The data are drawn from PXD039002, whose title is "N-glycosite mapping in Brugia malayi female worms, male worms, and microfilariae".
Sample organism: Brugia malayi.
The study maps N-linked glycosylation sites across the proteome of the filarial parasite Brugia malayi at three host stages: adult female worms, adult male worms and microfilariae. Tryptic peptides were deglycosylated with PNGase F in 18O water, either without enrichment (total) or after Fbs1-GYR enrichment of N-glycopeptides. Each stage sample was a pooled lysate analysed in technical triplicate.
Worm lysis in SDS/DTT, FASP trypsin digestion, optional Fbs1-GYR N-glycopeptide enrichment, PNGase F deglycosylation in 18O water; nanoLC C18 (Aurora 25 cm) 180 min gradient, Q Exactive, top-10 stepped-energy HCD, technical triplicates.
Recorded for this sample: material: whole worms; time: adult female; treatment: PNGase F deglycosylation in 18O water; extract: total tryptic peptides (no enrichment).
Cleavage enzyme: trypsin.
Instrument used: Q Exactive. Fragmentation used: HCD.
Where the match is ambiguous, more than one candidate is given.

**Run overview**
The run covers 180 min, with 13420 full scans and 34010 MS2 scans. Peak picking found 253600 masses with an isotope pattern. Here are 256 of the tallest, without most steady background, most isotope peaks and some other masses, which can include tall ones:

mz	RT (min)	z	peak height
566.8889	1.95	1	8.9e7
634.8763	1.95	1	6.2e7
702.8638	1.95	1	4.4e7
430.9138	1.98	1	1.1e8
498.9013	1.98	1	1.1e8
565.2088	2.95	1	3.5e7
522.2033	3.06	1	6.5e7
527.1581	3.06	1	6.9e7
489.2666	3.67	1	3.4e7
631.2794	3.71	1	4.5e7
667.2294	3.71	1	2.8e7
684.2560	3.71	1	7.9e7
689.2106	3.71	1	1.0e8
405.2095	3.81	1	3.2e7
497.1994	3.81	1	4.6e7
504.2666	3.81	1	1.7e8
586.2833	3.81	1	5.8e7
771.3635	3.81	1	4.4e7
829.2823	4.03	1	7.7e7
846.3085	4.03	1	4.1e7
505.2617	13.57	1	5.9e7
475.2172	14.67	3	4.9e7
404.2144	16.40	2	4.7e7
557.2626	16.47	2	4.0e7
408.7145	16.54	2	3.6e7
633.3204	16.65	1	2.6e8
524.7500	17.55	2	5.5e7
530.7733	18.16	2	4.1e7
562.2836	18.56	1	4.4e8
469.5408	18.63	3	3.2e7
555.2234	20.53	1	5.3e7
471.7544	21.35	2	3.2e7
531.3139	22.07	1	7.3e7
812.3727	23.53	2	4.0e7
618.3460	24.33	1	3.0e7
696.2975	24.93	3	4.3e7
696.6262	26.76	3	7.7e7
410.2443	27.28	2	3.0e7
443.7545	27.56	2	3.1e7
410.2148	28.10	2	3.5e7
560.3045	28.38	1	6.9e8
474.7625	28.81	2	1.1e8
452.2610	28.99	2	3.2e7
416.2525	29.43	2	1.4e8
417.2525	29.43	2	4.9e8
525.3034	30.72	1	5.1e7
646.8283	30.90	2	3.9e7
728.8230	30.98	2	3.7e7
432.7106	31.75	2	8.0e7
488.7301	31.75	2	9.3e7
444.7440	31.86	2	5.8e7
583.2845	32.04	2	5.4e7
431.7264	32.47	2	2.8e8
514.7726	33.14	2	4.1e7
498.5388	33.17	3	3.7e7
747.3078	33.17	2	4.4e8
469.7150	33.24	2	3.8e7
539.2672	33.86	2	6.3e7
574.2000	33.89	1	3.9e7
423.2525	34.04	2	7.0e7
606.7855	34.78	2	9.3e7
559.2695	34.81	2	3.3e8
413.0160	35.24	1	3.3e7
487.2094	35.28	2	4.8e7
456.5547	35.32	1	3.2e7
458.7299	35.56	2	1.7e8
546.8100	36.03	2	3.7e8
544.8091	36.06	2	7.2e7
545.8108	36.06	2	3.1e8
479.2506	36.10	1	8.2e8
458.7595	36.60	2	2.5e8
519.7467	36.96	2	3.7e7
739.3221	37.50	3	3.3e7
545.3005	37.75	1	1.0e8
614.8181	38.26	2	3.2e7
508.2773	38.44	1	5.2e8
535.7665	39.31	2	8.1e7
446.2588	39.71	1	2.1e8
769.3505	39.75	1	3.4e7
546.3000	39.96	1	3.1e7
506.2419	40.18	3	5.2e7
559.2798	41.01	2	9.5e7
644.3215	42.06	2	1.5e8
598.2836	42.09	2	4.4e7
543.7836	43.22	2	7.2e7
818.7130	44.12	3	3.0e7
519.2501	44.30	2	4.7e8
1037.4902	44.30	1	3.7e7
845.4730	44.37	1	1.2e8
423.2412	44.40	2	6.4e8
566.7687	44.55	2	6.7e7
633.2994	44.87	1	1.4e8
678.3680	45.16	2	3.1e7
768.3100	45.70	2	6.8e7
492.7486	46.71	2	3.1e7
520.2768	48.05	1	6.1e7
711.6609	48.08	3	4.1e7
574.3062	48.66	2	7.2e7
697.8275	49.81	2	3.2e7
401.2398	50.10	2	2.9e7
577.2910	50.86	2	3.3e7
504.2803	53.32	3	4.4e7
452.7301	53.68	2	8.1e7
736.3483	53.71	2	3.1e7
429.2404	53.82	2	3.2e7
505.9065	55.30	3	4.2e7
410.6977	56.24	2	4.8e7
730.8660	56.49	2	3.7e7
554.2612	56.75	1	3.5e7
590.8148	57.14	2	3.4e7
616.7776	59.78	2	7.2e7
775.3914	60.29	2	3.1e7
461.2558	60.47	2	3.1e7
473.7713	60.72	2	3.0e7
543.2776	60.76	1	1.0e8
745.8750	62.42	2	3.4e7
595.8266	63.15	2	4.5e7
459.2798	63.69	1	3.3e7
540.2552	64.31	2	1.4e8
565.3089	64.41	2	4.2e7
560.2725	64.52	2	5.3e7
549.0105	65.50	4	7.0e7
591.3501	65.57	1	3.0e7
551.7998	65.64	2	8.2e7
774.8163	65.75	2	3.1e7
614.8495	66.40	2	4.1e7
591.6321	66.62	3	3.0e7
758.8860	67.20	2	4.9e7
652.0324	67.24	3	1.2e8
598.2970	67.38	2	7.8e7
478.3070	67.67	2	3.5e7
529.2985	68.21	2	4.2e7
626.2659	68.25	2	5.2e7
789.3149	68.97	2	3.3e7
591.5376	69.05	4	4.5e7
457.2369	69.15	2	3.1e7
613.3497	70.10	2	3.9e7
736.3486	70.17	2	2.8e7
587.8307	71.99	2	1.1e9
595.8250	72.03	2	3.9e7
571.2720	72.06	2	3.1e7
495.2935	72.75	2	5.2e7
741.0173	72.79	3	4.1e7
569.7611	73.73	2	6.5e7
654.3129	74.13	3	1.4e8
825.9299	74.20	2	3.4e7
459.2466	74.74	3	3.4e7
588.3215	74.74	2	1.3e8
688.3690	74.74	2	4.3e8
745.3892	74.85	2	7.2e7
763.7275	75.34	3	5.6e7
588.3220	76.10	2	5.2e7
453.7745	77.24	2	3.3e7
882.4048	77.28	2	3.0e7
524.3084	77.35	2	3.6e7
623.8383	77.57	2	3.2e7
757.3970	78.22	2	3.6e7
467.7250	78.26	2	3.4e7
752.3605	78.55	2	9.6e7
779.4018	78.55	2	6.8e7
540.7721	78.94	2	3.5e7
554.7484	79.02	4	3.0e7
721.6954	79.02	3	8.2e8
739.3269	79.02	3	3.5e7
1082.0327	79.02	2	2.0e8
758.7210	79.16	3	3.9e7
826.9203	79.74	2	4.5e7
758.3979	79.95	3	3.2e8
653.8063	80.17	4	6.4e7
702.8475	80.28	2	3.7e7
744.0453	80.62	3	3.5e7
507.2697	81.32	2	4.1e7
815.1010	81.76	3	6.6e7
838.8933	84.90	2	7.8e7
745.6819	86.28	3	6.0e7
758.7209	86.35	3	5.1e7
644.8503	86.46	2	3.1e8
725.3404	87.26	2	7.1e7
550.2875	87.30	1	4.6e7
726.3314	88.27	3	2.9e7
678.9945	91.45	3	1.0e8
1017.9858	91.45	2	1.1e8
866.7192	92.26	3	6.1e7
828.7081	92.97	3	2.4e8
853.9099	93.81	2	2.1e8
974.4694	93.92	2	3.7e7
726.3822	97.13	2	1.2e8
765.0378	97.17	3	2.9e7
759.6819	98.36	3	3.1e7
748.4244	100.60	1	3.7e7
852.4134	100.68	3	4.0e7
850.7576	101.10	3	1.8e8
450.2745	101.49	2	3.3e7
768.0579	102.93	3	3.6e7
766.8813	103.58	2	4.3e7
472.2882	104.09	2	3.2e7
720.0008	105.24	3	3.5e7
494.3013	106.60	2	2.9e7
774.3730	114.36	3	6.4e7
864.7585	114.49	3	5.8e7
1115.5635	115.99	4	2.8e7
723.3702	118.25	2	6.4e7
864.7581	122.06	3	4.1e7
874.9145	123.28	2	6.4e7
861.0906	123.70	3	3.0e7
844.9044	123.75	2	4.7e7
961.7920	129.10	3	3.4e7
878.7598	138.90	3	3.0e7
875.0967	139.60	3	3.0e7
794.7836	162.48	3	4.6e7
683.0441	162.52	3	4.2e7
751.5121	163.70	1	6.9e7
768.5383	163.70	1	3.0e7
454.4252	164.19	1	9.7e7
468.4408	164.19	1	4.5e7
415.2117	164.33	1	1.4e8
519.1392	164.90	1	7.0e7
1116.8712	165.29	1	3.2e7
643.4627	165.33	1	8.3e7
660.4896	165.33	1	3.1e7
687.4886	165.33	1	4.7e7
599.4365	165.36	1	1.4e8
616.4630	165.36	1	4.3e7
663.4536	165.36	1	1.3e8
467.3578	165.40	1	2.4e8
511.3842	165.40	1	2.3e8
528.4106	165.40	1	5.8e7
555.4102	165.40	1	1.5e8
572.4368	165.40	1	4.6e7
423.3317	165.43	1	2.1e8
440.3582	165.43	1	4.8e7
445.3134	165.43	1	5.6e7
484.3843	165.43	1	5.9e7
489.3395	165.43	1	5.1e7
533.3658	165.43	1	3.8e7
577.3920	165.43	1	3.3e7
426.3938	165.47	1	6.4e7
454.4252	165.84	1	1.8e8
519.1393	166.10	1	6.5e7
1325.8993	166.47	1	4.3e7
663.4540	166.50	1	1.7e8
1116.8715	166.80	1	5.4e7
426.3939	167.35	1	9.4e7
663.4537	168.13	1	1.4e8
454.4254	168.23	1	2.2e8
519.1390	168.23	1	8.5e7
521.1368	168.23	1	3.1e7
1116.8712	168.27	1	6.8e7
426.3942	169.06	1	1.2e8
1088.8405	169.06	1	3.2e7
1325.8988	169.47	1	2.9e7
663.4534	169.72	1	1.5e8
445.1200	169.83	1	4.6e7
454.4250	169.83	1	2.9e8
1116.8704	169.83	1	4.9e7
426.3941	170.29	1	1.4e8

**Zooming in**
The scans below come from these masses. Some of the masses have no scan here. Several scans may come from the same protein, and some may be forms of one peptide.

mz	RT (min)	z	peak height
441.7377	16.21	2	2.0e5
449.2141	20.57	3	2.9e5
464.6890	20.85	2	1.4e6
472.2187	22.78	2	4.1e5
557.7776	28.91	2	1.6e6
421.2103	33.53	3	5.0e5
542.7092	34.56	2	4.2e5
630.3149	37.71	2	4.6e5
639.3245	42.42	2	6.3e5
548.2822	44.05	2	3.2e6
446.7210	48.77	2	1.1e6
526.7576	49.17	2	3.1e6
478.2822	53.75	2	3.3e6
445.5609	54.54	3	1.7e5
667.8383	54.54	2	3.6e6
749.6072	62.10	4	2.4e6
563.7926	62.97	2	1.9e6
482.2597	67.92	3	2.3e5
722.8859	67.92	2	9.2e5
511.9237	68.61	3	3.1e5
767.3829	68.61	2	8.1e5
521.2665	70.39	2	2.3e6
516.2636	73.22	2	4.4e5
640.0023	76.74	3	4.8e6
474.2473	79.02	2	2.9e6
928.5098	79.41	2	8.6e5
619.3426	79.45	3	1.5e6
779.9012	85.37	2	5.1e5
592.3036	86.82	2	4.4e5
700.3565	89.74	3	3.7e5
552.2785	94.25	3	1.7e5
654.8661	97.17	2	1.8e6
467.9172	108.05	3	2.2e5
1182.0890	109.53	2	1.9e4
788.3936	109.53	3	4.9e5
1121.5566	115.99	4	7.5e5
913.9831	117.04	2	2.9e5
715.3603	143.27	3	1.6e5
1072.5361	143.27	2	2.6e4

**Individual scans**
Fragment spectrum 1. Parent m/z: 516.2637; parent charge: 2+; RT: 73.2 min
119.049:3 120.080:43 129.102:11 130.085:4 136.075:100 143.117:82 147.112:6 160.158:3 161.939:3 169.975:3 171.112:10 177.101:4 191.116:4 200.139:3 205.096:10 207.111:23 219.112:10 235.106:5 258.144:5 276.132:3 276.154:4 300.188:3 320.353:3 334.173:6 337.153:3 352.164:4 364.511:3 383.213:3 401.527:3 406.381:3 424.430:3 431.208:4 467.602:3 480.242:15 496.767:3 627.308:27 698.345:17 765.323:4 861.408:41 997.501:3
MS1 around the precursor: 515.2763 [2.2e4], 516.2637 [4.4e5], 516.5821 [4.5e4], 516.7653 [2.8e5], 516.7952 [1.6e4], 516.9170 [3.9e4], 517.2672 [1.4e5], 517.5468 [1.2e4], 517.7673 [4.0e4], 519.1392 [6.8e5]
Fragment ions:
- 120.08: immonium F
- 129.10: y1-H2O
- 130.09: y1-NH3
- 136.08: immonium Y
- 143.12: a2
- 147.11: y1
- 171.11: b2
- 177.10: FG-CO internal
- 191.12: AF-CO internal
- 205.10: FG internal
- 207.11: YA-CO internal
- 219.11: AF internal
- 235.11: YA internal
- 258.14: y2-H2O
- 276.13: AFG internal
- 276.15: y2
- 334.17: b3
- 352.16: FGF internal
- 431.21: y7(2+)
- 480.24: y4
- 627.31: y5
- 698.35: y6
- 861.41: y7
Sequence: GIYAFGFEK (confidence 99%)
From: Eukaryotic initiation factor 4A (bma-inf-1, A0A0H5S3A6)

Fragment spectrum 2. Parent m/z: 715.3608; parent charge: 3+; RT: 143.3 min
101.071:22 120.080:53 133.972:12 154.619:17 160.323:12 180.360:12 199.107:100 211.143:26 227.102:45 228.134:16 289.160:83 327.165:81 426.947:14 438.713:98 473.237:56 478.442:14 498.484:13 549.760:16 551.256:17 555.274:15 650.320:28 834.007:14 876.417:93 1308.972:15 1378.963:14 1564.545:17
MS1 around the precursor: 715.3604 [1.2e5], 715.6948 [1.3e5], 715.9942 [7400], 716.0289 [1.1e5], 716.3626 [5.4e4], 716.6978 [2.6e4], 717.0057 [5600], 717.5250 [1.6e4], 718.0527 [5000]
Fragment ions:
- 101.07: immonium Q
- 120.08: immonium F
- 199.11: b2
- 211.14: PL internal
- 227.10: PE internal
- 228.13: VQ internal
- 289.16: y2
- 327.17: b3
- 438.71: y7(2+)
- 473.24: PLFD internal
- 551.26: y4
- 555.27: b5
- 650.32: y5
- 876.42: y7
Sequence: (+42.01)-GVQLDQPLFDLPEVFDNR (confidence 90%)
From: Eukaryotic translation initiation factor 3 subunit D (bma-eif-3.d, A0A1P6C516)

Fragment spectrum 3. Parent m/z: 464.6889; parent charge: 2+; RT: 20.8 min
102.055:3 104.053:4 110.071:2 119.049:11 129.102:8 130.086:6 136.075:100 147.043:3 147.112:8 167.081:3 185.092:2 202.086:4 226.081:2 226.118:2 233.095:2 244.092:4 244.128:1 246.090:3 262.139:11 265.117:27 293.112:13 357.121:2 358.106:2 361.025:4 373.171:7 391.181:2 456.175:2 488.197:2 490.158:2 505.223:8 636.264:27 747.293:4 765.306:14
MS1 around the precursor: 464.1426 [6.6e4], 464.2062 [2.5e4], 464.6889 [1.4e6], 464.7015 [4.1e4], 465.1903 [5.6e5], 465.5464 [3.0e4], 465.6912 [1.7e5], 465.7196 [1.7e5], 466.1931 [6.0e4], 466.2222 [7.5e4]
Fragment ions:
- 102.06: immonium E
- 104.05: immonium M
- 129.10: y1-H2O
- 130.09: y1-NH3
- 136.08: immonium Y
- 147.11: y1
- 226.08: NE-H2O internal
- 244.09: NE internal
- 244.13: y2-H2O
- 246.09: MN internal
- 262.14: y2
- 265.12: a2
- 293.11: b2
- 373.17: y3-H2O
- 391.18: y3
- 456.18: precursor-NH3(2+)
- 488.20: y4-NH3
- 490.16: MNED internal
- 505.22: y4
- 636.26: y5
- 747.29: y6-H2O
- 765.31: y6
Sequence: YEMNEDK (confidence 99%)
From: Transaldolase (bma-tald-1, A0A0K0IZT0)

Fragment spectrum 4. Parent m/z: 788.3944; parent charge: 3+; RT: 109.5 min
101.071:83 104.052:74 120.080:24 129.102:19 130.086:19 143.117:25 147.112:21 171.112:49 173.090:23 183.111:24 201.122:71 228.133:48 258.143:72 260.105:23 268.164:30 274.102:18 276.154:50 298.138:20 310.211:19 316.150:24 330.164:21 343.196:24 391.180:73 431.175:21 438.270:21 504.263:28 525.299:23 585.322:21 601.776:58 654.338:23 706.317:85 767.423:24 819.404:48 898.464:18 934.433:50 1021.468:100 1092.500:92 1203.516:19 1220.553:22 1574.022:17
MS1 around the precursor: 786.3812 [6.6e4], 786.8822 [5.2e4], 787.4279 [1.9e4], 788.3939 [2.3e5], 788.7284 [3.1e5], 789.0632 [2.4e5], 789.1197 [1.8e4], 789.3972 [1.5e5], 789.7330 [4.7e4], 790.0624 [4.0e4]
Fragment ions:
- 101.07: immonium Q
- 104.05: immonium M
- 129.10: y1-H2O
- 130.09: y1-NH3
- 143.12: LG-CO internal
- 147.11: y1
- 171.11: LG internal
- 173.09: b2
- 183.11: SL-H2O internal
- 201.12: SL internal
- 228.13: QV internal
- 258.14: y2-H2O
- 260.11: MQ internal
- 268.16: b3-H2O
- 274.10: ASD internal
- 276.15: y2
- 298.14: SDI-H2O internal
- 316.15: SDI internal
- 330.16: LES internal
- 343.20: b4
- 391.18: y3
- 431.18: DISD internal
- 438.27: b5-H2O
- 504.26: y4
- 585.32: b6
- 601.78: y11-H2O(2+)
- 654.34: b7-H2O
- 706.32: y6
- 767.42: b8-H2O
- 819.40: y7
- 898.46: b9-H2O
- 934.43: y8
- 1021.47: y9
- 1092.50: y10
- 1220.55: y11
Sequence: ATLGLESLMQVQASDISDIDEK (confidence 99%)
From: Bm14711 (bma-unc-60, A0A0J9XNC8)

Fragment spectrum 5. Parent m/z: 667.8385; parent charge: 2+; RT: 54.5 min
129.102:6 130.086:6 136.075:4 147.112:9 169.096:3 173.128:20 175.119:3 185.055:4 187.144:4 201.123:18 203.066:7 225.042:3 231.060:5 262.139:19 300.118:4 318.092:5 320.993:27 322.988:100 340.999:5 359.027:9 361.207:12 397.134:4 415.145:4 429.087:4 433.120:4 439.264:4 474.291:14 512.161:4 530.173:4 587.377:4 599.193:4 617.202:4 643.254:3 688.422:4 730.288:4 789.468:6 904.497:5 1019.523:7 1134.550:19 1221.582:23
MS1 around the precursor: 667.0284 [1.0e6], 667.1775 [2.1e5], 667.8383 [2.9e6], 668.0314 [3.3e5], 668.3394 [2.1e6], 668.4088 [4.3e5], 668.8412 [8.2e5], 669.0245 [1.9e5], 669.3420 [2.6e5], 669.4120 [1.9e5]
Fragment ions:
- 129.10: y1-H2O
- 130.09: y1-NH3
- 147.11: y1
- 173.13: a2
- 185.06: SD-H2O internal
- 201.12: b2
- 203.07: SD internal
- 231.06: DD internal
- 262.14: y2
- 318.09: SDD internal
- 361.21: y3
- 433.12: SDDD internal
- 474.29: y4
- 587.38: y5
- 688.42: y6
- 730.29: b7-H2O
- 789.47: y7
- 904.50: y8
- 1019.52: y9
- 1134.55: y10
- 1221.58: y11
Sequence: ISDDDTTIIVDK (confidence 99%)
From: Bm14711 (bma-unc-60, A0A0J9XNC8)

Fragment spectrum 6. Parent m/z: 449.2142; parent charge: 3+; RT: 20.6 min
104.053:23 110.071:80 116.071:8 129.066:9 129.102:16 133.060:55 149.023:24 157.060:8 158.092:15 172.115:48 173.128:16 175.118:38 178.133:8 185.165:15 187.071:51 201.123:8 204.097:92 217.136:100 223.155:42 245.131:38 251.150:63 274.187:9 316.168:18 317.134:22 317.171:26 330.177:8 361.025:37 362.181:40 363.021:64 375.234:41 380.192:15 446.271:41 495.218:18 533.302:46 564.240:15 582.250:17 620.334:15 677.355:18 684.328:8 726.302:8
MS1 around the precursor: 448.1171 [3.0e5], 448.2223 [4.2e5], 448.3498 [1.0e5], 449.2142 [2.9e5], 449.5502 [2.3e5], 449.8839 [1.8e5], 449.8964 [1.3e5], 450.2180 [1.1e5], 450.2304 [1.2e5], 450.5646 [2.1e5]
Fragment ions:
- 110.07: immonium H
- 158.09: y1-NH3
- 173.13: TV-CO internal
- 175.12: y1
- 201.12: TV internal
- 223.16: a2
- 251.15: b2
- 274.19: y2
- 330.18: y7-H2O(2+)
- 362.18: b3-H2O
- 375.23: y3
- 380.19: b3
- 446.27: y4
- 495.22: b4
- 533.30: y5
- 564.24: b5-H2O
- 582.25: b5
- 620.33: y6
- 677.36: y7
- 726.30: b7
Sequence: HLEDSSGSSATVR (confidence 99%)
From: BMA-RPN-5 (bma-rpn-5, A0A0H5S2V0)

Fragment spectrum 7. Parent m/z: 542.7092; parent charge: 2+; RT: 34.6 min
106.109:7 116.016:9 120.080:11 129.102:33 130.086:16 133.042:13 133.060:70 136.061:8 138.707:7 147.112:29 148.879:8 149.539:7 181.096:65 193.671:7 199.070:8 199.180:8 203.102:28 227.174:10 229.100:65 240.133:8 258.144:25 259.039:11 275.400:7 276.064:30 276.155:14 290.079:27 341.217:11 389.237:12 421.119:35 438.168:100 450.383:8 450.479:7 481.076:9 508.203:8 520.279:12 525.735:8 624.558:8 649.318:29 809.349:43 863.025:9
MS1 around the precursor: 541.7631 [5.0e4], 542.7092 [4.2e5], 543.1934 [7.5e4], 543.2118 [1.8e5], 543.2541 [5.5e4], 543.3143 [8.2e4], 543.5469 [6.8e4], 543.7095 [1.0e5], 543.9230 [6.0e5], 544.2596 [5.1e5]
Fragment ions:
- 129.10: y1-H2O
- 130.09: y1-NH3
- 133.04: immonium C(cam)
- 147.11: y1
- 258.14: y2-H2O
- 276.06: b2
- 276.16: y2
- 389.24: y3
- 421.12: C(+57.02)EM internal
- 520.28: y4
- 649.32: y5
- 809.35: y6
Sequence: DC(+57.02)C(+57.02)EMIEK (confidence 99%)
From: BMA-RPN-5 (bma-rpn-5, A0A0H5S2V0)

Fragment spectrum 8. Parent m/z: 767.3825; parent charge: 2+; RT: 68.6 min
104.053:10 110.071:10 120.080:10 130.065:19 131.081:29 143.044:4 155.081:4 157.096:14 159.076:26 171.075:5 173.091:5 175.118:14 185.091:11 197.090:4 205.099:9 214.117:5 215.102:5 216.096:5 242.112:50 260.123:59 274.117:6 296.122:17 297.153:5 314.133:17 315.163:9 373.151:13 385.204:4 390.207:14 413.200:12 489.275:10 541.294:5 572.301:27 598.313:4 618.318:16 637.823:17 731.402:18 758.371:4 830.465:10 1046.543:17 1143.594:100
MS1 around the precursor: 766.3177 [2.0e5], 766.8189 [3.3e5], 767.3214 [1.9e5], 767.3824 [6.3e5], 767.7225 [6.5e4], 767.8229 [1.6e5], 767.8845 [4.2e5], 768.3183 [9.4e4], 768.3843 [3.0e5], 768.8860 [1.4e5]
Fragment ions:
- 104.05: immonium M
- 131.08: a2
- 155.08: AT-H2O internal
- 157.10: PS-CO internal
- 159.08: b2
- 173.09: AT internal
- 175.12: y1
- 185.09: PS internal
- 216.10: TN internal
- 242.11: b3-H2O
- 260.12: b3
- 296.12: PSE-H2O internal
- 297.15: VTN-H2O internal
- 314.13: PSE internal
- 315.16: VTN internal
- 373.15: b4-H2O
- 390.21: y3
- 413.20: PSEV internal
- 489.28: y4
- 572.30: y10(2+)
- 618.32: y5
- 637.82: y11(2+)
- 731.40: y6
- 758.37: precursor-H2O(2+)
- 830.47: y7
- 1046.54: y9
- 1143.59: y10
Sequence: SATMPSEVLEVTNR (confidence 99%)
From: Eukaryotic initiation factor 4A (bma-inf-1, A0A0H5S3A6)

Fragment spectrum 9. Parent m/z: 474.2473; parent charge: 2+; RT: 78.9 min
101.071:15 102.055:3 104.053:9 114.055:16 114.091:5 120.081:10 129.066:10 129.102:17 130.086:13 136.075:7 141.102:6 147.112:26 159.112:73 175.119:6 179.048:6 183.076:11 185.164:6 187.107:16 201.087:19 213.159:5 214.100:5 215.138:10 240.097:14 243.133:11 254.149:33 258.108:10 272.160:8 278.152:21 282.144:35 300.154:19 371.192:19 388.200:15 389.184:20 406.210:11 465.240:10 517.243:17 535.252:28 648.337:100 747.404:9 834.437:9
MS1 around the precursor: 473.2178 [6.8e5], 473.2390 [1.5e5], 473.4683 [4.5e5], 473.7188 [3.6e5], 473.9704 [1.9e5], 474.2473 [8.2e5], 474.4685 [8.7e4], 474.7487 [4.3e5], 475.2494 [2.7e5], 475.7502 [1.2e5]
Fragment ions:
- 101.07: immonium Q
- 102.06: immonium E
- 104.05: immonium M
- 114.06: b1
- 129.10: y1-H2O
- 130.09: y1-NH3
- 147.11: y1
- 159.11: SV-CO internal
- 183.08: b2-H2O
- 185.16: VL-CO internal
- 187.11: SV internal
- 201.09: b2
- 213.16: VL internal
- 215.14: LE-CO internal
- 240.10: EQ-H2O internal
- 243.13: LE internal
- 258.11: EQ internal
- 272.16: a3
- 278.15: y2
- 282.14: b3-H2O
- 300.15: b3
- 371.19: LEQ internal
- 388.20: y3-H2O
- 389.18: y3-NH3
- 406.21: y3
- 465.24: precursor-H2O(2+)
- 517.24: y4-H2O
- 535.25: y4
- 648.34: y5
- 747.40: y6
- 834.44: y7
Sequence: (+42.01)-ASVLEQMK (confidence 99%)
From: Transaldolase (bma-tald-1, A0A0K0IZT0)

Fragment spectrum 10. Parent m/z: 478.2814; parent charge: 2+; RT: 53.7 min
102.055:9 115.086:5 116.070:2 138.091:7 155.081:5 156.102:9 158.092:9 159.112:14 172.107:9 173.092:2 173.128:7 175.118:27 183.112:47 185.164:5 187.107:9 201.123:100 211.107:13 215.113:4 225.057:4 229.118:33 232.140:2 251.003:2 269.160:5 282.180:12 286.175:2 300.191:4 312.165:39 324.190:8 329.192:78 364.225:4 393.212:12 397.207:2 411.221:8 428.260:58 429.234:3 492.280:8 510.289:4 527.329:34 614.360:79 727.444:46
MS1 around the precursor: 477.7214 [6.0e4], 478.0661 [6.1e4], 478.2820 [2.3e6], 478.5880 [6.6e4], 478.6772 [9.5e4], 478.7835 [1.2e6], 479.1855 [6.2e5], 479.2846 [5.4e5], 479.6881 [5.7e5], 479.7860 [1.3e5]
Fragment ions:
- 102.06: a1
- 155.08: PG internal
- 158.09: y1-NH3
- 159.11: SV-CO internal
- 175.12: y1
- 187.11: SV internal
- 201.12: a2
- 211.11: b2-H2O
- 215.11: y2-NH3
- 229.12: b2
- 232.14: y2
- 282.18: VLS-H2O internal
- 286.18: SVV internal
- 300.19: VLS internal
- 312.17: y3-NH3
- 324.19: b3-H2O
- 329.19: y3
- 364.23: y7(2+)
- 411.22: b4-H2O
- 428.26: y4
- 429.23: b4
- 510.29: b5-H2O
- 527.33: y5
- 614.36: y6
- 727.44: y7
Sequence: EVLSVVPGR (confidence 99%)
From: Transaldolase (bma-tald-1, A0A0K0IZT0)

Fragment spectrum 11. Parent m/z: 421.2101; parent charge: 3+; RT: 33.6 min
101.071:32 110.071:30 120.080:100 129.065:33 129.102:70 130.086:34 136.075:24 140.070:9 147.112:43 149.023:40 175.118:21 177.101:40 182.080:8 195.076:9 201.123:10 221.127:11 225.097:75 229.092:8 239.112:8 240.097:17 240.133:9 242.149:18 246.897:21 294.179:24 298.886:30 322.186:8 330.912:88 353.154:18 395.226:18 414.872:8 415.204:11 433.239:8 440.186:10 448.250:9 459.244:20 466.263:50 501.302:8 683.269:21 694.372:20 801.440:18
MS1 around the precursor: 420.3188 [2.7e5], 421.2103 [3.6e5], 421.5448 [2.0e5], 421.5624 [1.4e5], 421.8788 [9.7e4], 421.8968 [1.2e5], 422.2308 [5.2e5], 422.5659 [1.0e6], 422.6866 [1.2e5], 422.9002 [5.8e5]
Fragment ions:
- 101.07: immonium Q
- 110.07: immonium H
- 120.08: immonium F
- 129.10: y1-H2O
- 130.09: y1-NH3
- 147.11: y1
- 225.10: b2
- 294.18: y2
- 353.15: b3
- 395.23: y3
- 415.20: precursor-H2O(3+)
- 433.24: LATF internal
- 440.19: b4
- 448.25: y4-H2O
- 466.26: y4
- 683.27: b6
- 694.37: y6
Sequence: SHQSQDLATFK (confidence 99%)
From: Bm11053, isoform a (Bm11053, A0A4E9FTA1)

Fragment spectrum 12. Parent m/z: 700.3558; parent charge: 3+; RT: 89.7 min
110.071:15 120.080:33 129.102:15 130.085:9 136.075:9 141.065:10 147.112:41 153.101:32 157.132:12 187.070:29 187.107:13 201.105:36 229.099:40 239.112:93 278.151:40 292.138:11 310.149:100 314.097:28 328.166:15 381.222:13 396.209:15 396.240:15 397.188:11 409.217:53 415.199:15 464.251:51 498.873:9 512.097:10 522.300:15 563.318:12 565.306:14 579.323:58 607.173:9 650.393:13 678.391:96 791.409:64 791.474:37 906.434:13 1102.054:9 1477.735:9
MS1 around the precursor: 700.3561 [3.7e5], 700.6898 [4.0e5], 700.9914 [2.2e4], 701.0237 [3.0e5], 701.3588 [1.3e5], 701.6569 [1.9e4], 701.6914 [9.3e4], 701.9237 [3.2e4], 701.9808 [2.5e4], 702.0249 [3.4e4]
Fragment ions:
- 110.07: immonium H
- 129.10: y1-H2O
- 130.09: y1-NH3
- 147.11: y1
- 187.07: AD internal
- 187.11: VS internal
- 201.11: PM-CO internal
- 229.10: PM internal
- 239.11: b2
- 278.15: y2
- 292.14: b3-H2O
- 310.15: b3
- 328.17: PMV internal
- 381.22: a4
- 396.21: y7(2+)
- 396.24: b8(2+)
- 409.22: b4
- 415.20: PMVS internal
- 464.25: y4
- 522.30: b5
- 563.32: y5
- 579.32: b6
- 650.39: a7
- 678.39: b7
- 791.41: y7
- 791.47: b8
- 906.43: y8
Sequence: THAVIGVLADDTDPMVSVMK (confidence 99%)
From: AAA+ ATPase domain-containing protein (bma-rpt-2, A0A0K0JBG4)

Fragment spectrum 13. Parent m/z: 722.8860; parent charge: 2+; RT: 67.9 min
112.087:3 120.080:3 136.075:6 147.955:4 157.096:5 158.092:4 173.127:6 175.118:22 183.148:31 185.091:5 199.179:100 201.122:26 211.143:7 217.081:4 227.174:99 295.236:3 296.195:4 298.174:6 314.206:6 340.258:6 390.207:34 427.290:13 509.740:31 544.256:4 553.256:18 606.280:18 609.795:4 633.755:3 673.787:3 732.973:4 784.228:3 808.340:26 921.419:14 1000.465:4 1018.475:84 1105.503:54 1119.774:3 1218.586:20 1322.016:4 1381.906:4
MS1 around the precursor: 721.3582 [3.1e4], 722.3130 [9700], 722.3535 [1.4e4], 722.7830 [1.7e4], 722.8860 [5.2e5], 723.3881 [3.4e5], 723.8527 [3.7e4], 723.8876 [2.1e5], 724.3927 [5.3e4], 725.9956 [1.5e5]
Fragment ions:
- 112.09: immonium R-NH3
- 157.10: SP-CO internal
- 158.09: y1-NH3
- 173.13: IS-CO internal
- 175.12: y1
- 183.15: PI-CO internal
- 185.09: SP internal
- 199.18: a2
- 201.12: IS internal
- 211.14: PI internal
- 217.08: DT internal
- 227.17: b2
- 296.20: LIS-H2O internal
- 298.17: ISP internal
- 314.21: LIS internal
- 340.26: b3
- 390.21: y3
- 427.29: b4
- 509.74: y9(2+)
- 544.26: y10-H2O(2+)
- 553.26: y10(2+)
- 606.28: y5
- 609.80: y11(2+)
- 808.34: y7
- 921.42: y8
- 1000.47: y9-H2O
- 1018.48: y9
- 1105.50: y10
- 1218.59: y11
Sequence: LLISPISDTDTNR (confidence 99%)
From: BMA-IGCM-3, isoform a (bma-igcm-3, A0A0J9XZC7)

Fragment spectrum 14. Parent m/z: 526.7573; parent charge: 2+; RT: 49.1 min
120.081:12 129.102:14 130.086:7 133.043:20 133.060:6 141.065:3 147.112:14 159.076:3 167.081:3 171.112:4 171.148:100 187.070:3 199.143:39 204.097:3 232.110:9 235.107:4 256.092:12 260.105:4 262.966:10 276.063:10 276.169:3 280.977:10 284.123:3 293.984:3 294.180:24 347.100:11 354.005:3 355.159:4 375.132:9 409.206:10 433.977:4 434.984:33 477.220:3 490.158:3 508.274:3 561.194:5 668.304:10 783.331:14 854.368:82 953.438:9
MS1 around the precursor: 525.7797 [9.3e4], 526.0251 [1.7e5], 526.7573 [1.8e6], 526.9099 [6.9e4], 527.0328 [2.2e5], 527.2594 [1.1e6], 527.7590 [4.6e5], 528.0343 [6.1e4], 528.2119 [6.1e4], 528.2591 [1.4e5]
Fragment ions:
- 120.08: immonium F
- 129.10: y1-H2O
- 130.09: y1-NH3
- 133.04: immonium C(cam)
- 147.11: y1
- 159.08: AD-CO internal
- 171.11: VA internal
- 171.15: a2
- 187.07: AD internal
- 199.14: b2
- 232.11: C(+57.02)V-CO internal
- 260.11: C(+57.02)V internal
- 276.06: DC(+57.02) internal
- 276.17: y2-H2O
- 294.18: y2
- 347.10: ADC(+57.02) internal
- 375.13: DC(+57.02)V internal
- 409.21: y3
- 477.22: y8(2+)
- 490.16: DC(+57.02)VD internal
- 508.27: y4
- 668.30: y5
- 783.33: y6
- 854.37: y7
- 953.44: y8
Sequence: VVADC(+57.02)VDFK (confidence 99%)
From: Transaldolase (bma-tald-1, A0A0K0IZT0)

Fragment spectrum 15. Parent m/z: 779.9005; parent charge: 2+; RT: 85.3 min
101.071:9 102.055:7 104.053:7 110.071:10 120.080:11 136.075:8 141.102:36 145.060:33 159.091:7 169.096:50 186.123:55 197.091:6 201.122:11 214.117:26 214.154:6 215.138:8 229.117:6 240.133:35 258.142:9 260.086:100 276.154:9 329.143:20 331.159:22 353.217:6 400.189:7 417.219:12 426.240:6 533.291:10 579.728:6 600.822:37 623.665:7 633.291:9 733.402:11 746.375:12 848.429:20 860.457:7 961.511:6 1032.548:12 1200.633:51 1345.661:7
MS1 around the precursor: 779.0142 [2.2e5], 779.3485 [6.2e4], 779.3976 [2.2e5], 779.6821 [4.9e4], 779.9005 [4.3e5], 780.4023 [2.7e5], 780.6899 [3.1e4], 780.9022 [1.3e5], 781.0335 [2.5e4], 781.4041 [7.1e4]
Fragment ions:
- 102.06: immonium E
- 141.10: PA-CO internal
- 145.06: b2
- 169.10: PA internal
- 201.12: SL internal
- 229.12: LD internal
- 240.13: PAA internal
- 258.14: y2-H2O
- 260.09: b3
- 276.15: y2
- 353.22: PAAL internal
- 533.29: y5
- 600.82: y12(2+)
- 733.40: y7
- 848.43: y8
- 961.51: y9
- 1032.55: y10
- 1200.63: y12
Sequence: SGDVPAALDSLSGLEK (confidence 99%)
From: BMA-RPN-5 (bma-rpn-5, A0A0H5S2V0)

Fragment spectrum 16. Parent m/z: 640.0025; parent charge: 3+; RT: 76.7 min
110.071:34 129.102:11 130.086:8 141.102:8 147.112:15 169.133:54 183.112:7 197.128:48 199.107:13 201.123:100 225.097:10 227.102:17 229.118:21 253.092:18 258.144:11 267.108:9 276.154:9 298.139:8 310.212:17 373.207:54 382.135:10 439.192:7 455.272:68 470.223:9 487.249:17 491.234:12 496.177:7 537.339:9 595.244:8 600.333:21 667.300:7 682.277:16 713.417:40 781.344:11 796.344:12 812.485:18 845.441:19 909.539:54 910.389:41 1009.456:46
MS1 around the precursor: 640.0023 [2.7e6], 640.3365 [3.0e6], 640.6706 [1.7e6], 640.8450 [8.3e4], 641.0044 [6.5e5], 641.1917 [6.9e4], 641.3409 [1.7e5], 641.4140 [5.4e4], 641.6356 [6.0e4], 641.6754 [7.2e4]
Fragment ions:
- 110.07: immonium H
- 129.10: y1-H2O
- 130.09: y1-NH3
- 147.11: y1
- 169.13: VP-CO internal
- 197.13: VP internal
- 199.11: PE-CO internal
- 201.12: a2
- 225.10: DH-CO internal
- 227.10: PE internal
- 229.12: b2
- 253.09: DH internal
- 258.14: y2-H2O
- 267.11: HE internal
- 276.15: y2
- 298.14: b3-H2O
- 310.21: PVI internal
- 373.21: y3
- 382.14: DHE internal
- 439.19: SVDH internal
- 455.27: y8(2+)
- 470.22: y4-NH3
- 487.25: y4
- 496.18: DHEN internal
- 537.34: PVILN internal
- 600.33: y5
- 667.30: b6
- 713.42: y6
- 796.34: b7
- 812.49: y7
- 845.44: y15(2+)
- 909.54: y8
- 910.39: b8
- 1009.46: b9
Sequence: DLSVDHENVPVILNPEK (confidence 99%)
From: Transaldolase (bma-tald-1, A0A0K0IZT0)

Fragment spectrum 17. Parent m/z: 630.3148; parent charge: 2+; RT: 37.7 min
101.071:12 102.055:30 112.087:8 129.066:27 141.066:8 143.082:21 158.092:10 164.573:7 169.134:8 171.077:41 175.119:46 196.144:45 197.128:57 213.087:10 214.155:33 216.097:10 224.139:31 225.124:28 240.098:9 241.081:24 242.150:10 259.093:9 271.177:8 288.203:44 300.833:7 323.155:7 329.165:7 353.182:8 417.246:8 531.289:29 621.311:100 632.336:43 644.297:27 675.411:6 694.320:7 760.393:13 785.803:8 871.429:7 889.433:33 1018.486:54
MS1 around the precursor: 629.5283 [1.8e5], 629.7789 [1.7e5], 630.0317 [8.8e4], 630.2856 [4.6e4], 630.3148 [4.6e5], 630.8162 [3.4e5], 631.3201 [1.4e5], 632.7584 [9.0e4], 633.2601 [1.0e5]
Fragment ions:
- 101.07: a1
- 102.06: immonium E
- 112.09: immonium R-NH3
- 158.09: y1-NH3
- 175.12: y1
- 214.16: a2
- 216.10: TN internal
- 224.14: b2-H2O
- 225.12: b2-NH3
- 241.08: EE-H2O internal
- 242.15: b2
- 259.09: EE internal
- 271.18: y2-NH3
- 288.20: y2
- 353.18: b3-H2O
- 417.25: y3
- 531.29: y4
- 621.31: precursor-H2O(2+)
- 632.34: y5
- 760.39: y6
- 871.43: y7-H2O
- 889.43: y7
- 1018.49: y8
Sequence: QLEEQTNELR (confidence 99%)
From: Bm11053, isoform a (Bm11053, A0A4E9FTA1)

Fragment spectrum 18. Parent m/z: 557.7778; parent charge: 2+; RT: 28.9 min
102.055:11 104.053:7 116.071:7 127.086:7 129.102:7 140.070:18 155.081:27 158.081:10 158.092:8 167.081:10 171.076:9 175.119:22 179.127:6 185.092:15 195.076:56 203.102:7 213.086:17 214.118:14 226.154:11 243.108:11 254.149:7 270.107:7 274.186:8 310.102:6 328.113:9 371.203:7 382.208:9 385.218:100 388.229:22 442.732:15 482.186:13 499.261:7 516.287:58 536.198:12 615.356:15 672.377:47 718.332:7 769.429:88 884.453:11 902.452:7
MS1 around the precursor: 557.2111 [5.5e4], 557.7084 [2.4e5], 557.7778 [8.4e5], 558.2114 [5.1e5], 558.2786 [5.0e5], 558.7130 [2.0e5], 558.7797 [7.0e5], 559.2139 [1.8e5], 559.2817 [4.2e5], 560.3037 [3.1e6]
Fragment ions:
- 102.06: a1
- 127.09: PG-CO internal
- 155.08: PG internal
- 158.09: y1-NH3
- 175.12: y1
- 203.10: a2
- 213.09: b2-H2O
- 214.12: NV internal
- 243.11: QN internal
- 254.15: PGV internal
- 270.11: DPG internal
- 274.19: y2
- 328.11: b3-H2O
- 371.20: y3-NH3
- 382.21: PGVQ internal
- 385.22: y7(2+)
- 388.23: y3
- 442.73: y8(2+)
- 482.19: b5-H2O
- 499.26: y4-NH3
- 516.29: y4
- 615.36: y5
- 672.38: y6
- 769.43: y7
- 884.45: y8
Sequence: ETDPGVQNVR (confidence 99%)
From: Transaldolase (bma-tald-1, A0A0K0IZT0)

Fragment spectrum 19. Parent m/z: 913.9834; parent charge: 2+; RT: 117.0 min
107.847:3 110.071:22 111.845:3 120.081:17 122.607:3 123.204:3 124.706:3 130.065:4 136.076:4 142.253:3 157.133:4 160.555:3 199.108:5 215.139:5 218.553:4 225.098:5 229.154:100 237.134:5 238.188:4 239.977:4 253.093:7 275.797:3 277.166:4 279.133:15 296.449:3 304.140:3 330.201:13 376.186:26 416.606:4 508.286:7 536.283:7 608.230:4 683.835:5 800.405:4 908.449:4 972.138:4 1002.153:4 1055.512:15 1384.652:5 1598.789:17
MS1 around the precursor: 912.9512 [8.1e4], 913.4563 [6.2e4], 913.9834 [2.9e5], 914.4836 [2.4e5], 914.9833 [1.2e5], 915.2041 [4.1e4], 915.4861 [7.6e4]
Fragment ions:
- 110.07: immonium H
- 120.08: immonium F
- 157.13: a2
- 199.11: TP internal
- 215.14: TI internal
- 225.10: DH-CO internal
- 229.15: y2
- 237.13: HV internal
- 253.09: DH internal
- 330.20: y3
- 376.19: FLD internal
- 508.29: a5
- 536.28: b5
- 683.84: b13-H2O(2+)
- 908.45: b9
- 1055.51: b10
- 1384.65: b13
- 1598.79: b15
Sequence: AIVDHVSDAFLDTITPL (confidence 75%)
From: BMA-HMP-1 (bma-hmp-1, A0A0H5S2E4), if the peptide is right

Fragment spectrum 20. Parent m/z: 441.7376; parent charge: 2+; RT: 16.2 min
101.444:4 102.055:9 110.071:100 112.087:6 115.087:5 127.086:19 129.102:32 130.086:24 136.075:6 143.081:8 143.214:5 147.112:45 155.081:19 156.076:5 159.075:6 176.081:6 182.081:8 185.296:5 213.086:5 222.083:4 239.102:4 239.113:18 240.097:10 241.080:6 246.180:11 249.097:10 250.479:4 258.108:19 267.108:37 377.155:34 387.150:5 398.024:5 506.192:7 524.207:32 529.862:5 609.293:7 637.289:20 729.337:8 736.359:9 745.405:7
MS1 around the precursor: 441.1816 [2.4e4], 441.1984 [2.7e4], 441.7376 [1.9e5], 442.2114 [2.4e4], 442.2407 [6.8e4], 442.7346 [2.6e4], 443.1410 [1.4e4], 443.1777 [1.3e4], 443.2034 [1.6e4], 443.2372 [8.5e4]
Fragment ions:
- 102.06: immonium E
- 110.07: immonium H
- 129.10: y1-H2O
- 130.09: y1-NH3
- 147.11: y1
- 239.11: a2
- 240.10: EQ-H2O internal
- 246.18: y2
- 249.10: b2-H2O
- 258.11: EQ internal
- 267.11: b2
- 377.16: b3-H2O
- 387.15: EQE internal
- 506.19: b4-H2O
- 524.21: b4
- 609.29: a5
- 637.29: b5
- 736.36: b6
- 745.41: y6
Sequence: HEQEIVK (confidence 98%)
From: BMA-PFD-1 (bma-pfd-1, A0A0J9Y8N6)

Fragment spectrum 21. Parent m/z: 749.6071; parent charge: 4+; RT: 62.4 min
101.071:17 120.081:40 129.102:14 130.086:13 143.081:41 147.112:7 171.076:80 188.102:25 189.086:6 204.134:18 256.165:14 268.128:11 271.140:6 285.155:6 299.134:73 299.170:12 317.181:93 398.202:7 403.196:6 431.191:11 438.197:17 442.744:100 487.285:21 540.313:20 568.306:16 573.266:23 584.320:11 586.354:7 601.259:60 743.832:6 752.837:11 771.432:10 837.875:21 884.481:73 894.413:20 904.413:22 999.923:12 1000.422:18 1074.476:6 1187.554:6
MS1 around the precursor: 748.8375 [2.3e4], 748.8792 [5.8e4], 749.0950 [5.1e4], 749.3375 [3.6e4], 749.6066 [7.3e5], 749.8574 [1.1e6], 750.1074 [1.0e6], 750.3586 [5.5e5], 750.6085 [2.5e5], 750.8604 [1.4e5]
Fragment ions: none
Sequence: unidentified

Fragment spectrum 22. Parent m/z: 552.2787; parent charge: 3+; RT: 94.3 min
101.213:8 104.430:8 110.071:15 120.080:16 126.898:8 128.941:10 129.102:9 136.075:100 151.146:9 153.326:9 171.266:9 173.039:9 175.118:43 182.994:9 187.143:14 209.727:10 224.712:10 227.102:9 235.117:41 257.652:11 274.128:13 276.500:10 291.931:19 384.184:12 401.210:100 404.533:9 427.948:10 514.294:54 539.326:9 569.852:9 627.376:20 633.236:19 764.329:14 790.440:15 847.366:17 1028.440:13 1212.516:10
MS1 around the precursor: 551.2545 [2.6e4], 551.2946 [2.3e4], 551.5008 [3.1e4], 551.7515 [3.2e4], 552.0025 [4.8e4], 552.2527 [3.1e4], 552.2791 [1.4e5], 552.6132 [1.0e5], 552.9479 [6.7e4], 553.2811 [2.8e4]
Fragment ions:
- 110.07: immonium H
- 136.08: immonium Y
- 175.12: y1
- 227.10: PE internal
- 235.12: b2
- 257.65: y4(2+)
- 384.18: y3-NH3
- 401.21: y3
- 514.29: y4
- 627.38: y5
- 633.24: b5-H2O
- 764.33: b6
- 790.44: y6
- 847.37: b7-H2O
- 1028.44: b8
Sequence: HPWDDITYILPER (confidence 99%)
From: ATP-citrate synthase (Bm1778, A0A0J9Y927)

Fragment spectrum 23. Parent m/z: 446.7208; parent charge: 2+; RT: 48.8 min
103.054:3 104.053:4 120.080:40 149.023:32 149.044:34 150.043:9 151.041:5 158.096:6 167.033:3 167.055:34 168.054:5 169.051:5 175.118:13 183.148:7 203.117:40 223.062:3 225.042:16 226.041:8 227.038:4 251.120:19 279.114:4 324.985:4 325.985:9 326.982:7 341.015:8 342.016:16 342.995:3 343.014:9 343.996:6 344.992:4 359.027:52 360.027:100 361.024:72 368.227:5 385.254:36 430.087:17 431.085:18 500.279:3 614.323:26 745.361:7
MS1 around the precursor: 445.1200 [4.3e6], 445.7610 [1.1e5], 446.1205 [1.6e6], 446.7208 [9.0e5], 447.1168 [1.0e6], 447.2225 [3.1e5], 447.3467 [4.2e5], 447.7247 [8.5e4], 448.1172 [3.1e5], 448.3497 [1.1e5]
Fragment ions:
- 104.05: immonium M
- 120.08: immonium F
- 175.12: y1
- 251.12: a2
- 279.11: b2
- 368.23: y3-NH3
- 385.25: y3
- 500.28: y4
- 614.32: y5
- 745.36: y6
Sequence: FMNDPIR (confidence 99%)
From: Eukaryotic initiation factor 4A (bma-inf-1, A0A0H5S3A6)

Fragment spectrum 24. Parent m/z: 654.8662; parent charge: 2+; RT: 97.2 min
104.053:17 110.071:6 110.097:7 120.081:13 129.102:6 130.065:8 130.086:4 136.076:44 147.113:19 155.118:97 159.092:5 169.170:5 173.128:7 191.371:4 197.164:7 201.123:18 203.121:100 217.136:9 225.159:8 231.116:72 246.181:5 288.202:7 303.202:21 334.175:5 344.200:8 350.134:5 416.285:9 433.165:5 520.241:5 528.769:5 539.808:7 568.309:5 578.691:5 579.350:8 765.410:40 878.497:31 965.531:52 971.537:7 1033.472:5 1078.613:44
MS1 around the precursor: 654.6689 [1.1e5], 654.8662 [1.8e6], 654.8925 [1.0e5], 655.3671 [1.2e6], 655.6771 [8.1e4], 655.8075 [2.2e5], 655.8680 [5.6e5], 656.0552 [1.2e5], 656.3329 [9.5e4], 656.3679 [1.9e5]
Fragment ions:
- 104.05: immonium M
- 129.10: y1-H2O
- 130.09: y1-NH3
- 136.08: immonium Y
- 147.11: y1
- 173.13: LS-CO internal
- 201.12: LS internal
- 203.12: a2
- 231.12: b2
- 246.18: y2
- 303.20: y3
- 334.18: YLG internal
- 344.20: b3
- 350.13: GEY internal
- 416.29: y4
- 539.81: y10(2+)
- 579.35: y5
- 765.41: y7
- 878.50: y8
- 965.53: y9
- 1078.61: y10
Sequence: VMLSLGEYLGVK (confidence 99%)
From: Eukaryotic initiation factor 4A (bma-inf-1, A0A0H5S3A6)

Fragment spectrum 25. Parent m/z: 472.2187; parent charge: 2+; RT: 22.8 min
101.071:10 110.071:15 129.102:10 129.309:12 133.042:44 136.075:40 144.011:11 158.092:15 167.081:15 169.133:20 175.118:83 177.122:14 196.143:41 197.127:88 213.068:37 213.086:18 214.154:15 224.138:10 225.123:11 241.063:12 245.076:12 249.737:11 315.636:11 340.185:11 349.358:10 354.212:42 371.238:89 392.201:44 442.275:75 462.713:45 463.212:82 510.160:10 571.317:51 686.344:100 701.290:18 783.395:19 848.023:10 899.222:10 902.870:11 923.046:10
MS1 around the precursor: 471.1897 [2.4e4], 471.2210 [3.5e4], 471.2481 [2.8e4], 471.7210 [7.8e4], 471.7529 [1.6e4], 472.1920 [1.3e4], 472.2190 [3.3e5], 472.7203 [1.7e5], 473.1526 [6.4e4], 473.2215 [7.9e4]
Fragment ions:
- 133.04: a1
- 158.09: y1-NH3
- 169.13: PV-CO internal
- 175.12: y1
- 197.13: PV internal
- 213.09: PD internal
- 245.08: DE internal
- 354.21: y3-NH3
- 371.24: y3
- 392.20: y7(2+)
- 442.28: y4
- 463.21: precursor-H2O(2+)
- 571.32: y5
- 686.34: y6
- 783.40: y7
Sequence: C(+57.02)PDEAPVR (confidence 99%)
From: Bm14711 (bma-unc-60, A0A0J9XNC8)

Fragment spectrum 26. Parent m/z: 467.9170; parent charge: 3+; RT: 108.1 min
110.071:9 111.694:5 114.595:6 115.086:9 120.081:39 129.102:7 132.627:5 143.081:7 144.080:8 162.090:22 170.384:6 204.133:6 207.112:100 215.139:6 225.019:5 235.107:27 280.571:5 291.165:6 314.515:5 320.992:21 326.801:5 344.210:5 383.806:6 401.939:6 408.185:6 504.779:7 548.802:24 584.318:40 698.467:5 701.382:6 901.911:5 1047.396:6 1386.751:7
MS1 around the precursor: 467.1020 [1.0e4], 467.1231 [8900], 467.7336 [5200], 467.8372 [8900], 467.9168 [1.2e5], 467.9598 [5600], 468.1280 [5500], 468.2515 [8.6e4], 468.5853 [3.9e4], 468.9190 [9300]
Fragment ions:
- 110.07: immonium H
- 115.09: AA-CO internal
- 120.08: immonium F
- 129.10: y1-H2O
- 143.08: AA internal
- 204.13: y2
- 207.11: a2
- 235.11: b2
- 291.17: y3
- 548.80: y10(2+)
- 584.32: y11(2+)
Sequence: SFAAELEHLLSGK (confidence 90%)
From: HECT-type E3 ubiquitin transferase (Bma-eel-1, A0A1P6CAY5)

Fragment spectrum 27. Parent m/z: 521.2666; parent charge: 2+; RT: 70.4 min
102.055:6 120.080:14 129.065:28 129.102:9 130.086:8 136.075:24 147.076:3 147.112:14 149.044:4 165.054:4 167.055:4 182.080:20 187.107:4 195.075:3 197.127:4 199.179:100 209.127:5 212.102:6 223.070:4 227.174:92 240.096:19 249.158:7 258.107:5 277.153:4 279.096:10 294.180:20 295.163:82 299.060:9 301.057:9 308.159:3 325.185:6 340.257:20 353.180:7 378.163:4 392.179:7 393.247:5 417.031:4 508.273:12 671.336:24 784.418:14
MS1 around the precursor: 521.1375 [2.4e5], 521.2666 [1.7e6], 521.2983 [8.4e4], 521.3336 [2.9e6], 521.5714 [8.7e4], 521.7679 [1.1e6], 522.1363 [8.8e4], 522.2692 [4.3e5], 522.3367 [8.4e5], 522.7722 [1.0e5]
Fragment ions:
- 102.06: a1
- 120.08: immonium F
- 129.10: y1-H2O
- 130.09: y1-NH3
- 136.08: immonium Y
- 147.11: y1
- 240.10: b2-H2O
- 258.11: b2
- 277.15: y2-NH3
- 294.18: y2
- 353.18: b3-H2O
- 378.16: YDV internal
- 392.18: IYD internal
- 393.25: y3
- 508.27: y4
- 671.34: y5
- 784.42: y6
Sequence: EQIYDVFK (confidence 99%)
From: Eukaryotic initiation factor 4A (bma-inf-1, A0A0H5S3A6)

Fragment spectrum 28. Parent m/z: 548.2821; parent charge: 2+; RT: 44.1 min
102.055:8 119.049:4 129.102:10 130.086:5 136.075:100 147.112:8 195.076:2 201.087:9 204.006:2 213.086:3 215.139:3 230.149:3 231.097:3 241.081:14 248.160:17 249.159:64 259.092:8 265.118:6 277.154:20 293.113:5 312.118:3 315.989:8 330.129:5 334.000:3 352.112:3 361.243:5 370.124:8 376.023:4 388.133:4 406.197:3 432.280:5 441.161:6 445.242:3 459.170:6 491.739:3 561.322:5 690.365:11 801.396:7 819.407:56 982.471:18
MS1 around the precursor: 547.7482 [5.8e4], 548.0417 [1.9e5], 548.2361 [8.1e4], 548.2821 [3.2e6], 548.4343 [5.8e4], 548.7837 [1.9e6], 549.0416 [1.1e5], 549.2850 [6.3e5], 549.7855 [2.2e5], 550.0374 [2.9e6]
Fragment ions:
- 102.06: immonium E
- 129.10: y1-H2O
- 130.09: y1-NH3
- 136.08: immonium Y
- 147.11: y1
- 201.09: EA internal
- 215.14: IT internal
- 230.15: y2-H2O
- 231.10: EE-CO internal
- 241.08: EE-H2O internal
- 248.16: y2
- 249.16: a2
- 259.09: EE internal
- 265.12: YE-CO internal
- 277.15: b2
- 293.11: YE internal
- 312.12: EEA-H2O internal
- 330.13: EEA internal
- 361.24: y3
- 370.12: EEE-H2O internal
- 388.13: EEE internal
- 406.20: b3
- 432.28: y4
- 459.17: EEEA internal
- 491.74: y8(2+)
- 561.32: y5
- 690.37: y6
- 801.40: y7-H2O
- 819.41: y7
- 982.47: y8
Sequence: LYEEEAITK (confidence 99%)
From: Transaldolase (bma-tald-1, A0A0K0IZT0)

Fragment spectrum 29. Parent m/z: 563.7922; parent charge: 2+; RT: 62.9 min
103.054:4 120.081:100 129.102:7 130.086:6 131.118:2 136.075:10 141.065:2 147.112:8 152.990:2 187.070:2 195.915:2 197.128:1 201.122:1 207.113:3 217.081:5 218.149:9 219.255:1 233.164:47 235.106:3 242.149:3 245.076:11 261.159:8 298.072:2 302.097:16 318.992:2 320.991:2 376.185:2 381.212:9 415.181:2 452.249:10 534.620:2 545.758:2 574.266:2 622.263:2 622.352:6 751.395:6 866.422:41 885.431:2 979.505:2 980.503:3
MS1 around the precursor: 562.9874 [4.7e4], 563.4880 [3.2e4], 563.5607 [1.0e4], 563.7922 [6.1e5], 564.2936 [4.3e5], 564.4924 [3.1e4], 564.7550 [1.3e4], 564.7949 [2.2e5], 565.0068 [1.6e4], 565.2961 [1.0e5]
Fragment ions:
- 120.08: immonium F
- 129.10: y1-H2O
- 130.09: y1-NH3
- 136.08: immonium Y
- 147.11: y1
- 187.07: EG internal
- 201.12: y2-NH3
- 207.11: AY-CO internal
- 217.08: DE-CO internal
- 218.15: y2
- 233.16: a2
- 235.11: AY internal
- 242.15: GIA internal
- 245.08: DE internal
- 261.16: b2
- 302.10: DEG internal
- 376.19: b3
- 381.21: y3
- 415.18: LDEG internal
- 452.25: y4
- 622.35: y6
- 751.40: y7
- 866.42: y8
- 979.51: y9
- 980.50: y9+i
Sequence: FLDEGIAYAK (confidence 99%)
From: Transaldolase (bma-tald-1, A0A0K0IZT0)

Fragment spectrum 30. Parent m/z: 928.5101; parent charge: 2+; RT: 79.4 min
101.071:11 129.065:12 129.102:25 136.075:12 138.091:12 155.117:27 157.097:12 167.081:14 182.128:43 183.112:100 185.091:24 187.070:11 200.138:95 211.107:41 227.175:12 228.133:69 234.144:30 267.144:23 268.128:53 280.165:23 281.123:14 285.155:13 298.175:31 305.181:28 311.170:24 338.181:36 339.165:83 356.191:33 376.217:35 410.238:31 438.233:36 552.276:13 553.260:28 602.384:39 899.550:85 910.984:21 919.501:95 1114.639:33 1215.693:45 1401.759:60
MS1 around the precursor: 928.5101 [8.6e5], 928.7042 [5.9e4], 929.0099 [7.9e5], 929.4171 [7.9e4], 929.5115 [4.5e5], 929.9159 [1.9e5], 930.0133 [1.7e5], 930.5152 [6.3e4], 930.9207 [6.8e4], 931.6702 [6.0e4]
Fragment ions:
- 101.07: a1
- 129.07: GA internal
- 129.10: y1-H2O
- 157.10: VG internal
- 167.08: PS-H2O internal
- 185.09: PS internal
- 187.07: DA internal
- 200.14: a2
- 211.11: b2-NH3
- 227.18: IL internal
- 228.13: b2
- 234.14: y2
- 267.14: b3-H2O
- 268.13: b3-NH3
- 280.17: PSI-H2O internal
- 285.16: b3
- 298.18: PSI internal
- 305.18: y3
- 338.18: b4-H2O
- 339.17: b4-NH3
- 356.19: b4
- 376.22: y4
- 438.23: b5-NH3
- 552.28: b6-H2O
- 553.26: b6-NH3
- 602.38: y6
- 899.55: y9
- 919.50: precursor-H2O(2+)
- 1114.64: y11
- 1215.69: y12
- 1401.76: y14
Sequence: QVGAVDATTNPSILLAASK (confidence 99%)
From: Transaldolase (bma-tald-1, A0A0K0IZT0)

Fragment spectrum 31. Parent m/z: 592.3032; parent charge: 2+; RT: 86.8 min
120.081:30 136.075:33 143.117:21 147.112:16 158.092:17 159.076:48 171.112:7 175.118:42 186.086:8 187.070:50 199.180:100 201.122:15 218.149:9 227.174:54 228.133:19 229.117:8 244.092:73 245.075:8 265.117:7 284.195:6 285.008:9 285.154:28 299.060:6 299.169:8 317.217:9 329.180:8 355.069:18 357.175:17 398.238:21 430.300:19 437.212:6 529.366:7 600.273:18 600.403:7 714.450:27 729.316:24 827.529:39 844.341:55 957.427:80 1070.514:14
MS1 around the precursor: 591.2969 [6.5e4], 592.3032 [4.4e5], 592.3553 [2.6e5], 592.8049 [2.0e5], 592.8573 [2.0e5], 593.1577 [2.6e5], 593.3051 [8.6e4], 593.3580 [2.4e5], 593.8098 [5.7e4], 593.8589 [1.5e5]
Fragment ions:
- 120.08: immonium F
- 136.08: immonium Y
- 158.09: y1-NH3
- 175.12: y1
- 199.18: a2
- 201.12: ID-CO internal
- 227.17: b2
- 229.12: ID internal
- 729.32: y5
- 844.34: y6
- 957.43: y7
- 1070.51: y8
Sequence: LIIDDYFER (confidence 95%)
From: BMA-GEI-17 (Bma-gei-17, A0A0K0JMG5)
Likely also present: DAGLLNAVIVAK (2+, m/z 592.36): y1 147.11, b2 187.07, y2 218.15, b3 244.09, y3 317.22, b4 357.18, y4 430.30, y5 529.37, y6 600.40, y7 714.45, y8 827.53

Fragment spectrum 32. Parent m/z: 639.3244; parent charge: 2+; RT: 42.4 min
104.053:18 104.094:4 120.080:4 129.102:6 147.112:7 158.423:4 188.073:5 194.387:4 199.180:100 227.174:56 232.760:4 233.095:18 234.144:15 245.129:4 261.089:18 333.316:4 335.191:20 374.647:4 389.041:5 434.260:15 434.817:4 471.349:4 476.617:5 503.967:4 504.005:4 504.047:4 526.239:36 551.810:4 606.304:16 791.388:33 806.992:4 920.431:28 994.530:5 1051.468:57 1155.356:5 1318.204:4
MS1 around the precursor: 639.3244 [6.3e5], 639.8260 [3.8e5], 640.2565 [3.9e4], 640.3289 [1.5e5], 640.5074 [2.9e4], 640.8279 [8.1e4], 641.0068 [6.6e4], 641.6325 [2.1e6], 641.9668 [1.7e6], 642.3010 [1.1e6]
Fragment ions:
- 104.05: immonium M
- 129.10: y1-H2O
- 147.11: y1
- 199.18: a2
- 227.17: b2
- 233.10: ME-CO internal
- 234.14: y2
- 245.13: IM internal
- 261.09: ME internal
- 335.19: y3
- 434.26: y4
- 526.24: y10(2+)
- 606.30: y6
- 791.39: y8
- 920.43: y9
- 1051.47: y10
Sequence: IIMEGQGDVTSK (confidence 99%)
From: Bm11053, isoform a (Bm11053, A0A4E9FTA1)

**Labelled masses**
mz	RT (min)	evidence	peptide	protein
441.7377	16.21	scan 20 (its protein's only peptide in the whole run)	HEQEIVK	bma-pfd-1 (rests on one peptide)
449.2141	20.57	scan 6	HLEDSSGSSATVR	bma-rpn-5
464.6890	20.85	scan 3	YEMNEDK	bma-tald-1
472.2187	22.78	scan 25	C(+57.02)PDEAPVR	bma-unc-60
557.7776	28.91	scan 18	ETDPGVQNVR	bma-tald-1
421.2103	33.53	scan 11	SHQSQDLATFK	Bm11053, isoform a (A0A4E9FTA1)
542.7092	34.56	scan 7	DC(+57.02)C(+57.02)EMIEK	bma-rpn-5
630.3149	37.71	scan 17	QLEEQTNELR	Bm11053, isoform a (A0A4E9FTA1)
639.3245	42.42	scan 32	IIMEGQGDVTSK	Bm11053, isoform a (A0A4E9FTA1)
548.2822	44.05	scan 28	LYEEEAITK	bma-tald-1
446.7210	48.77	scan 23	FMNDPIR	bma-inf-1
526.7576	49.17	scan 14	VVADC(+57.02)VDFK	bma-tald-1
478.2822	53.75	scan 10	EVLSVVPGR	bma-tald-1
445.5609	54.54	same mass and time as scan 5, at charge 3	ISDDDTTIIVDK	bma-unc-60
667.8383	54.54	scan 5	ISDDDTTIIVDK	bma-unc-60
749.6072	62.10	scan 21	unknown	-
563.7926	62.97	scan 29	FLDEGIAYAK	bma-tald-1
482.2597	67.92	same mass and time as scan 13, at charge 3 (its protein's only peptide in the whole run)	LLISPISDTDTNR	bma-igcm-3 (rests on one peptide)
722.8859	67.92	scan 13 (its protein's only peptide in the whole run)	LLISPISDTDTNR	bma-igcm-3 (rests on one peptide)
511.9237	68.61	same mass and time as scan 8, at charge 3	SATMPSEVLEVTNR	bma-inf-1
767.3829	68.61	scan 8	SATMPSEVLEVTNR	bma-inf-1
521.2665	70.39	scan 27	EQIYDVFK	bma-inf-1
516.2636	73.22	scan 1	GIYAFGFEK	bma-inf-1
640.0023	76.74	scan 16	DLSVDHENVPVILNPEK	bma-tald-1
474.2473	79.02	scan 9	(+42.01)-ASVLEQMK	bma-tald-1
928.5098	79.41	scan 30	QVGAVDATTNPSILLAASK	bma-tald-1
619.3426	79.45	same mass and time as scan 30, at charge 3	QVGAVDATTNPSILLAASK	bma-tald-1
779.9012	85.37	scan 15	SGDVPAALDSLSGLEK	bma-rpn-5
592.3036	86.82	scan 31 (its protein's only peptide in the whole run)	LIIDDYFER	Bma-gei-17 (rests on one peptide)
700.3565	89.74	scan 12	THAVIGVLADDTDPMVSVMK	bma-rpt-2
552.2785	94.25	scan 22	HPWDDITYILPER	ATP-citrate synthase (A0A0J9Y927)
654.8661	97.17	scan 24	VMLSLGEYLGVK	bma-inf-1
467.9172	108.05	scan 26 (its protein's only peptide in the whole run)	SFAAELEHLLSGK	Bma-eel-1 (rests on one peptide)
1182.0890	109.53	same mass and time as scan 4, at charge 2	ATLGLESLMQVQASDISDIDEK	bma-unc-60
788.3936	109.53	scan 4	ATLGLESLMQVQASDISDIDEK	bma-unc-60
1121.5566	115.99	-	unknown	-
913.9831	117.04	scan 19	AIVDHVSDAFLDTITPL (uncertain)	bma-hmp-1, if the peptide is right
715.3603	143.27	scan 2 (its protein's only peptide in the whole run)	(+42.01)-GVQLDQPLFDLPEVFDNR	bma-eif-3.d (rests on one peptide)
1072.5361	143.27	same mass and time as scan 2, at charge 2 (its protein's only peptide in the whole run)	(+42.01)-GVQLDQPLFDLPEVFDNR	bma-eif-3.d (rests on one peptide)

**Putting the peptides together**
- Scans 1, 8, 23, 24 and 27: 5 peptides of Eukaryotic initiation factor 4A (bma-inf-1, A0A0H5S3A6). These scans cover residues 56-64, 129-140, 203-210 and 222-242 of its 415 residues.
- Scans 3, 9, 10, 14, 16, 18, 28, 29 and 30: 9 peptides of Transaldolase (bma-tald-1, A0A0K0IZT0). These scans cover residues 2-9, 14-22, 26-44, 51-60, 86-94, 120-128, 201-210, 254-270 and 288-294 of its 322 residues.
- Scans 4, 5 and 25: 3 peptides of Bm14711 (bma-unc-60, A0A0J9XNC8). These scans cover residues 42-53, 109-116 and 130-151 of its 163 residues.
- Scans 6, 7 and 15: 3 peptides of BMA-RPN-5 (bma-rpn-5, A0A0H5S2V0). These scans cover residues 61-76, 131-138 and 482-494 of its 494 residues.
- Scans 11, 17 and 32: 3 peptides of Bm11053, isoform a (Bm11053, A0A4E9FTA1). These scans cover residues 86-97, 330-339 and 490-500 of its 712 residues.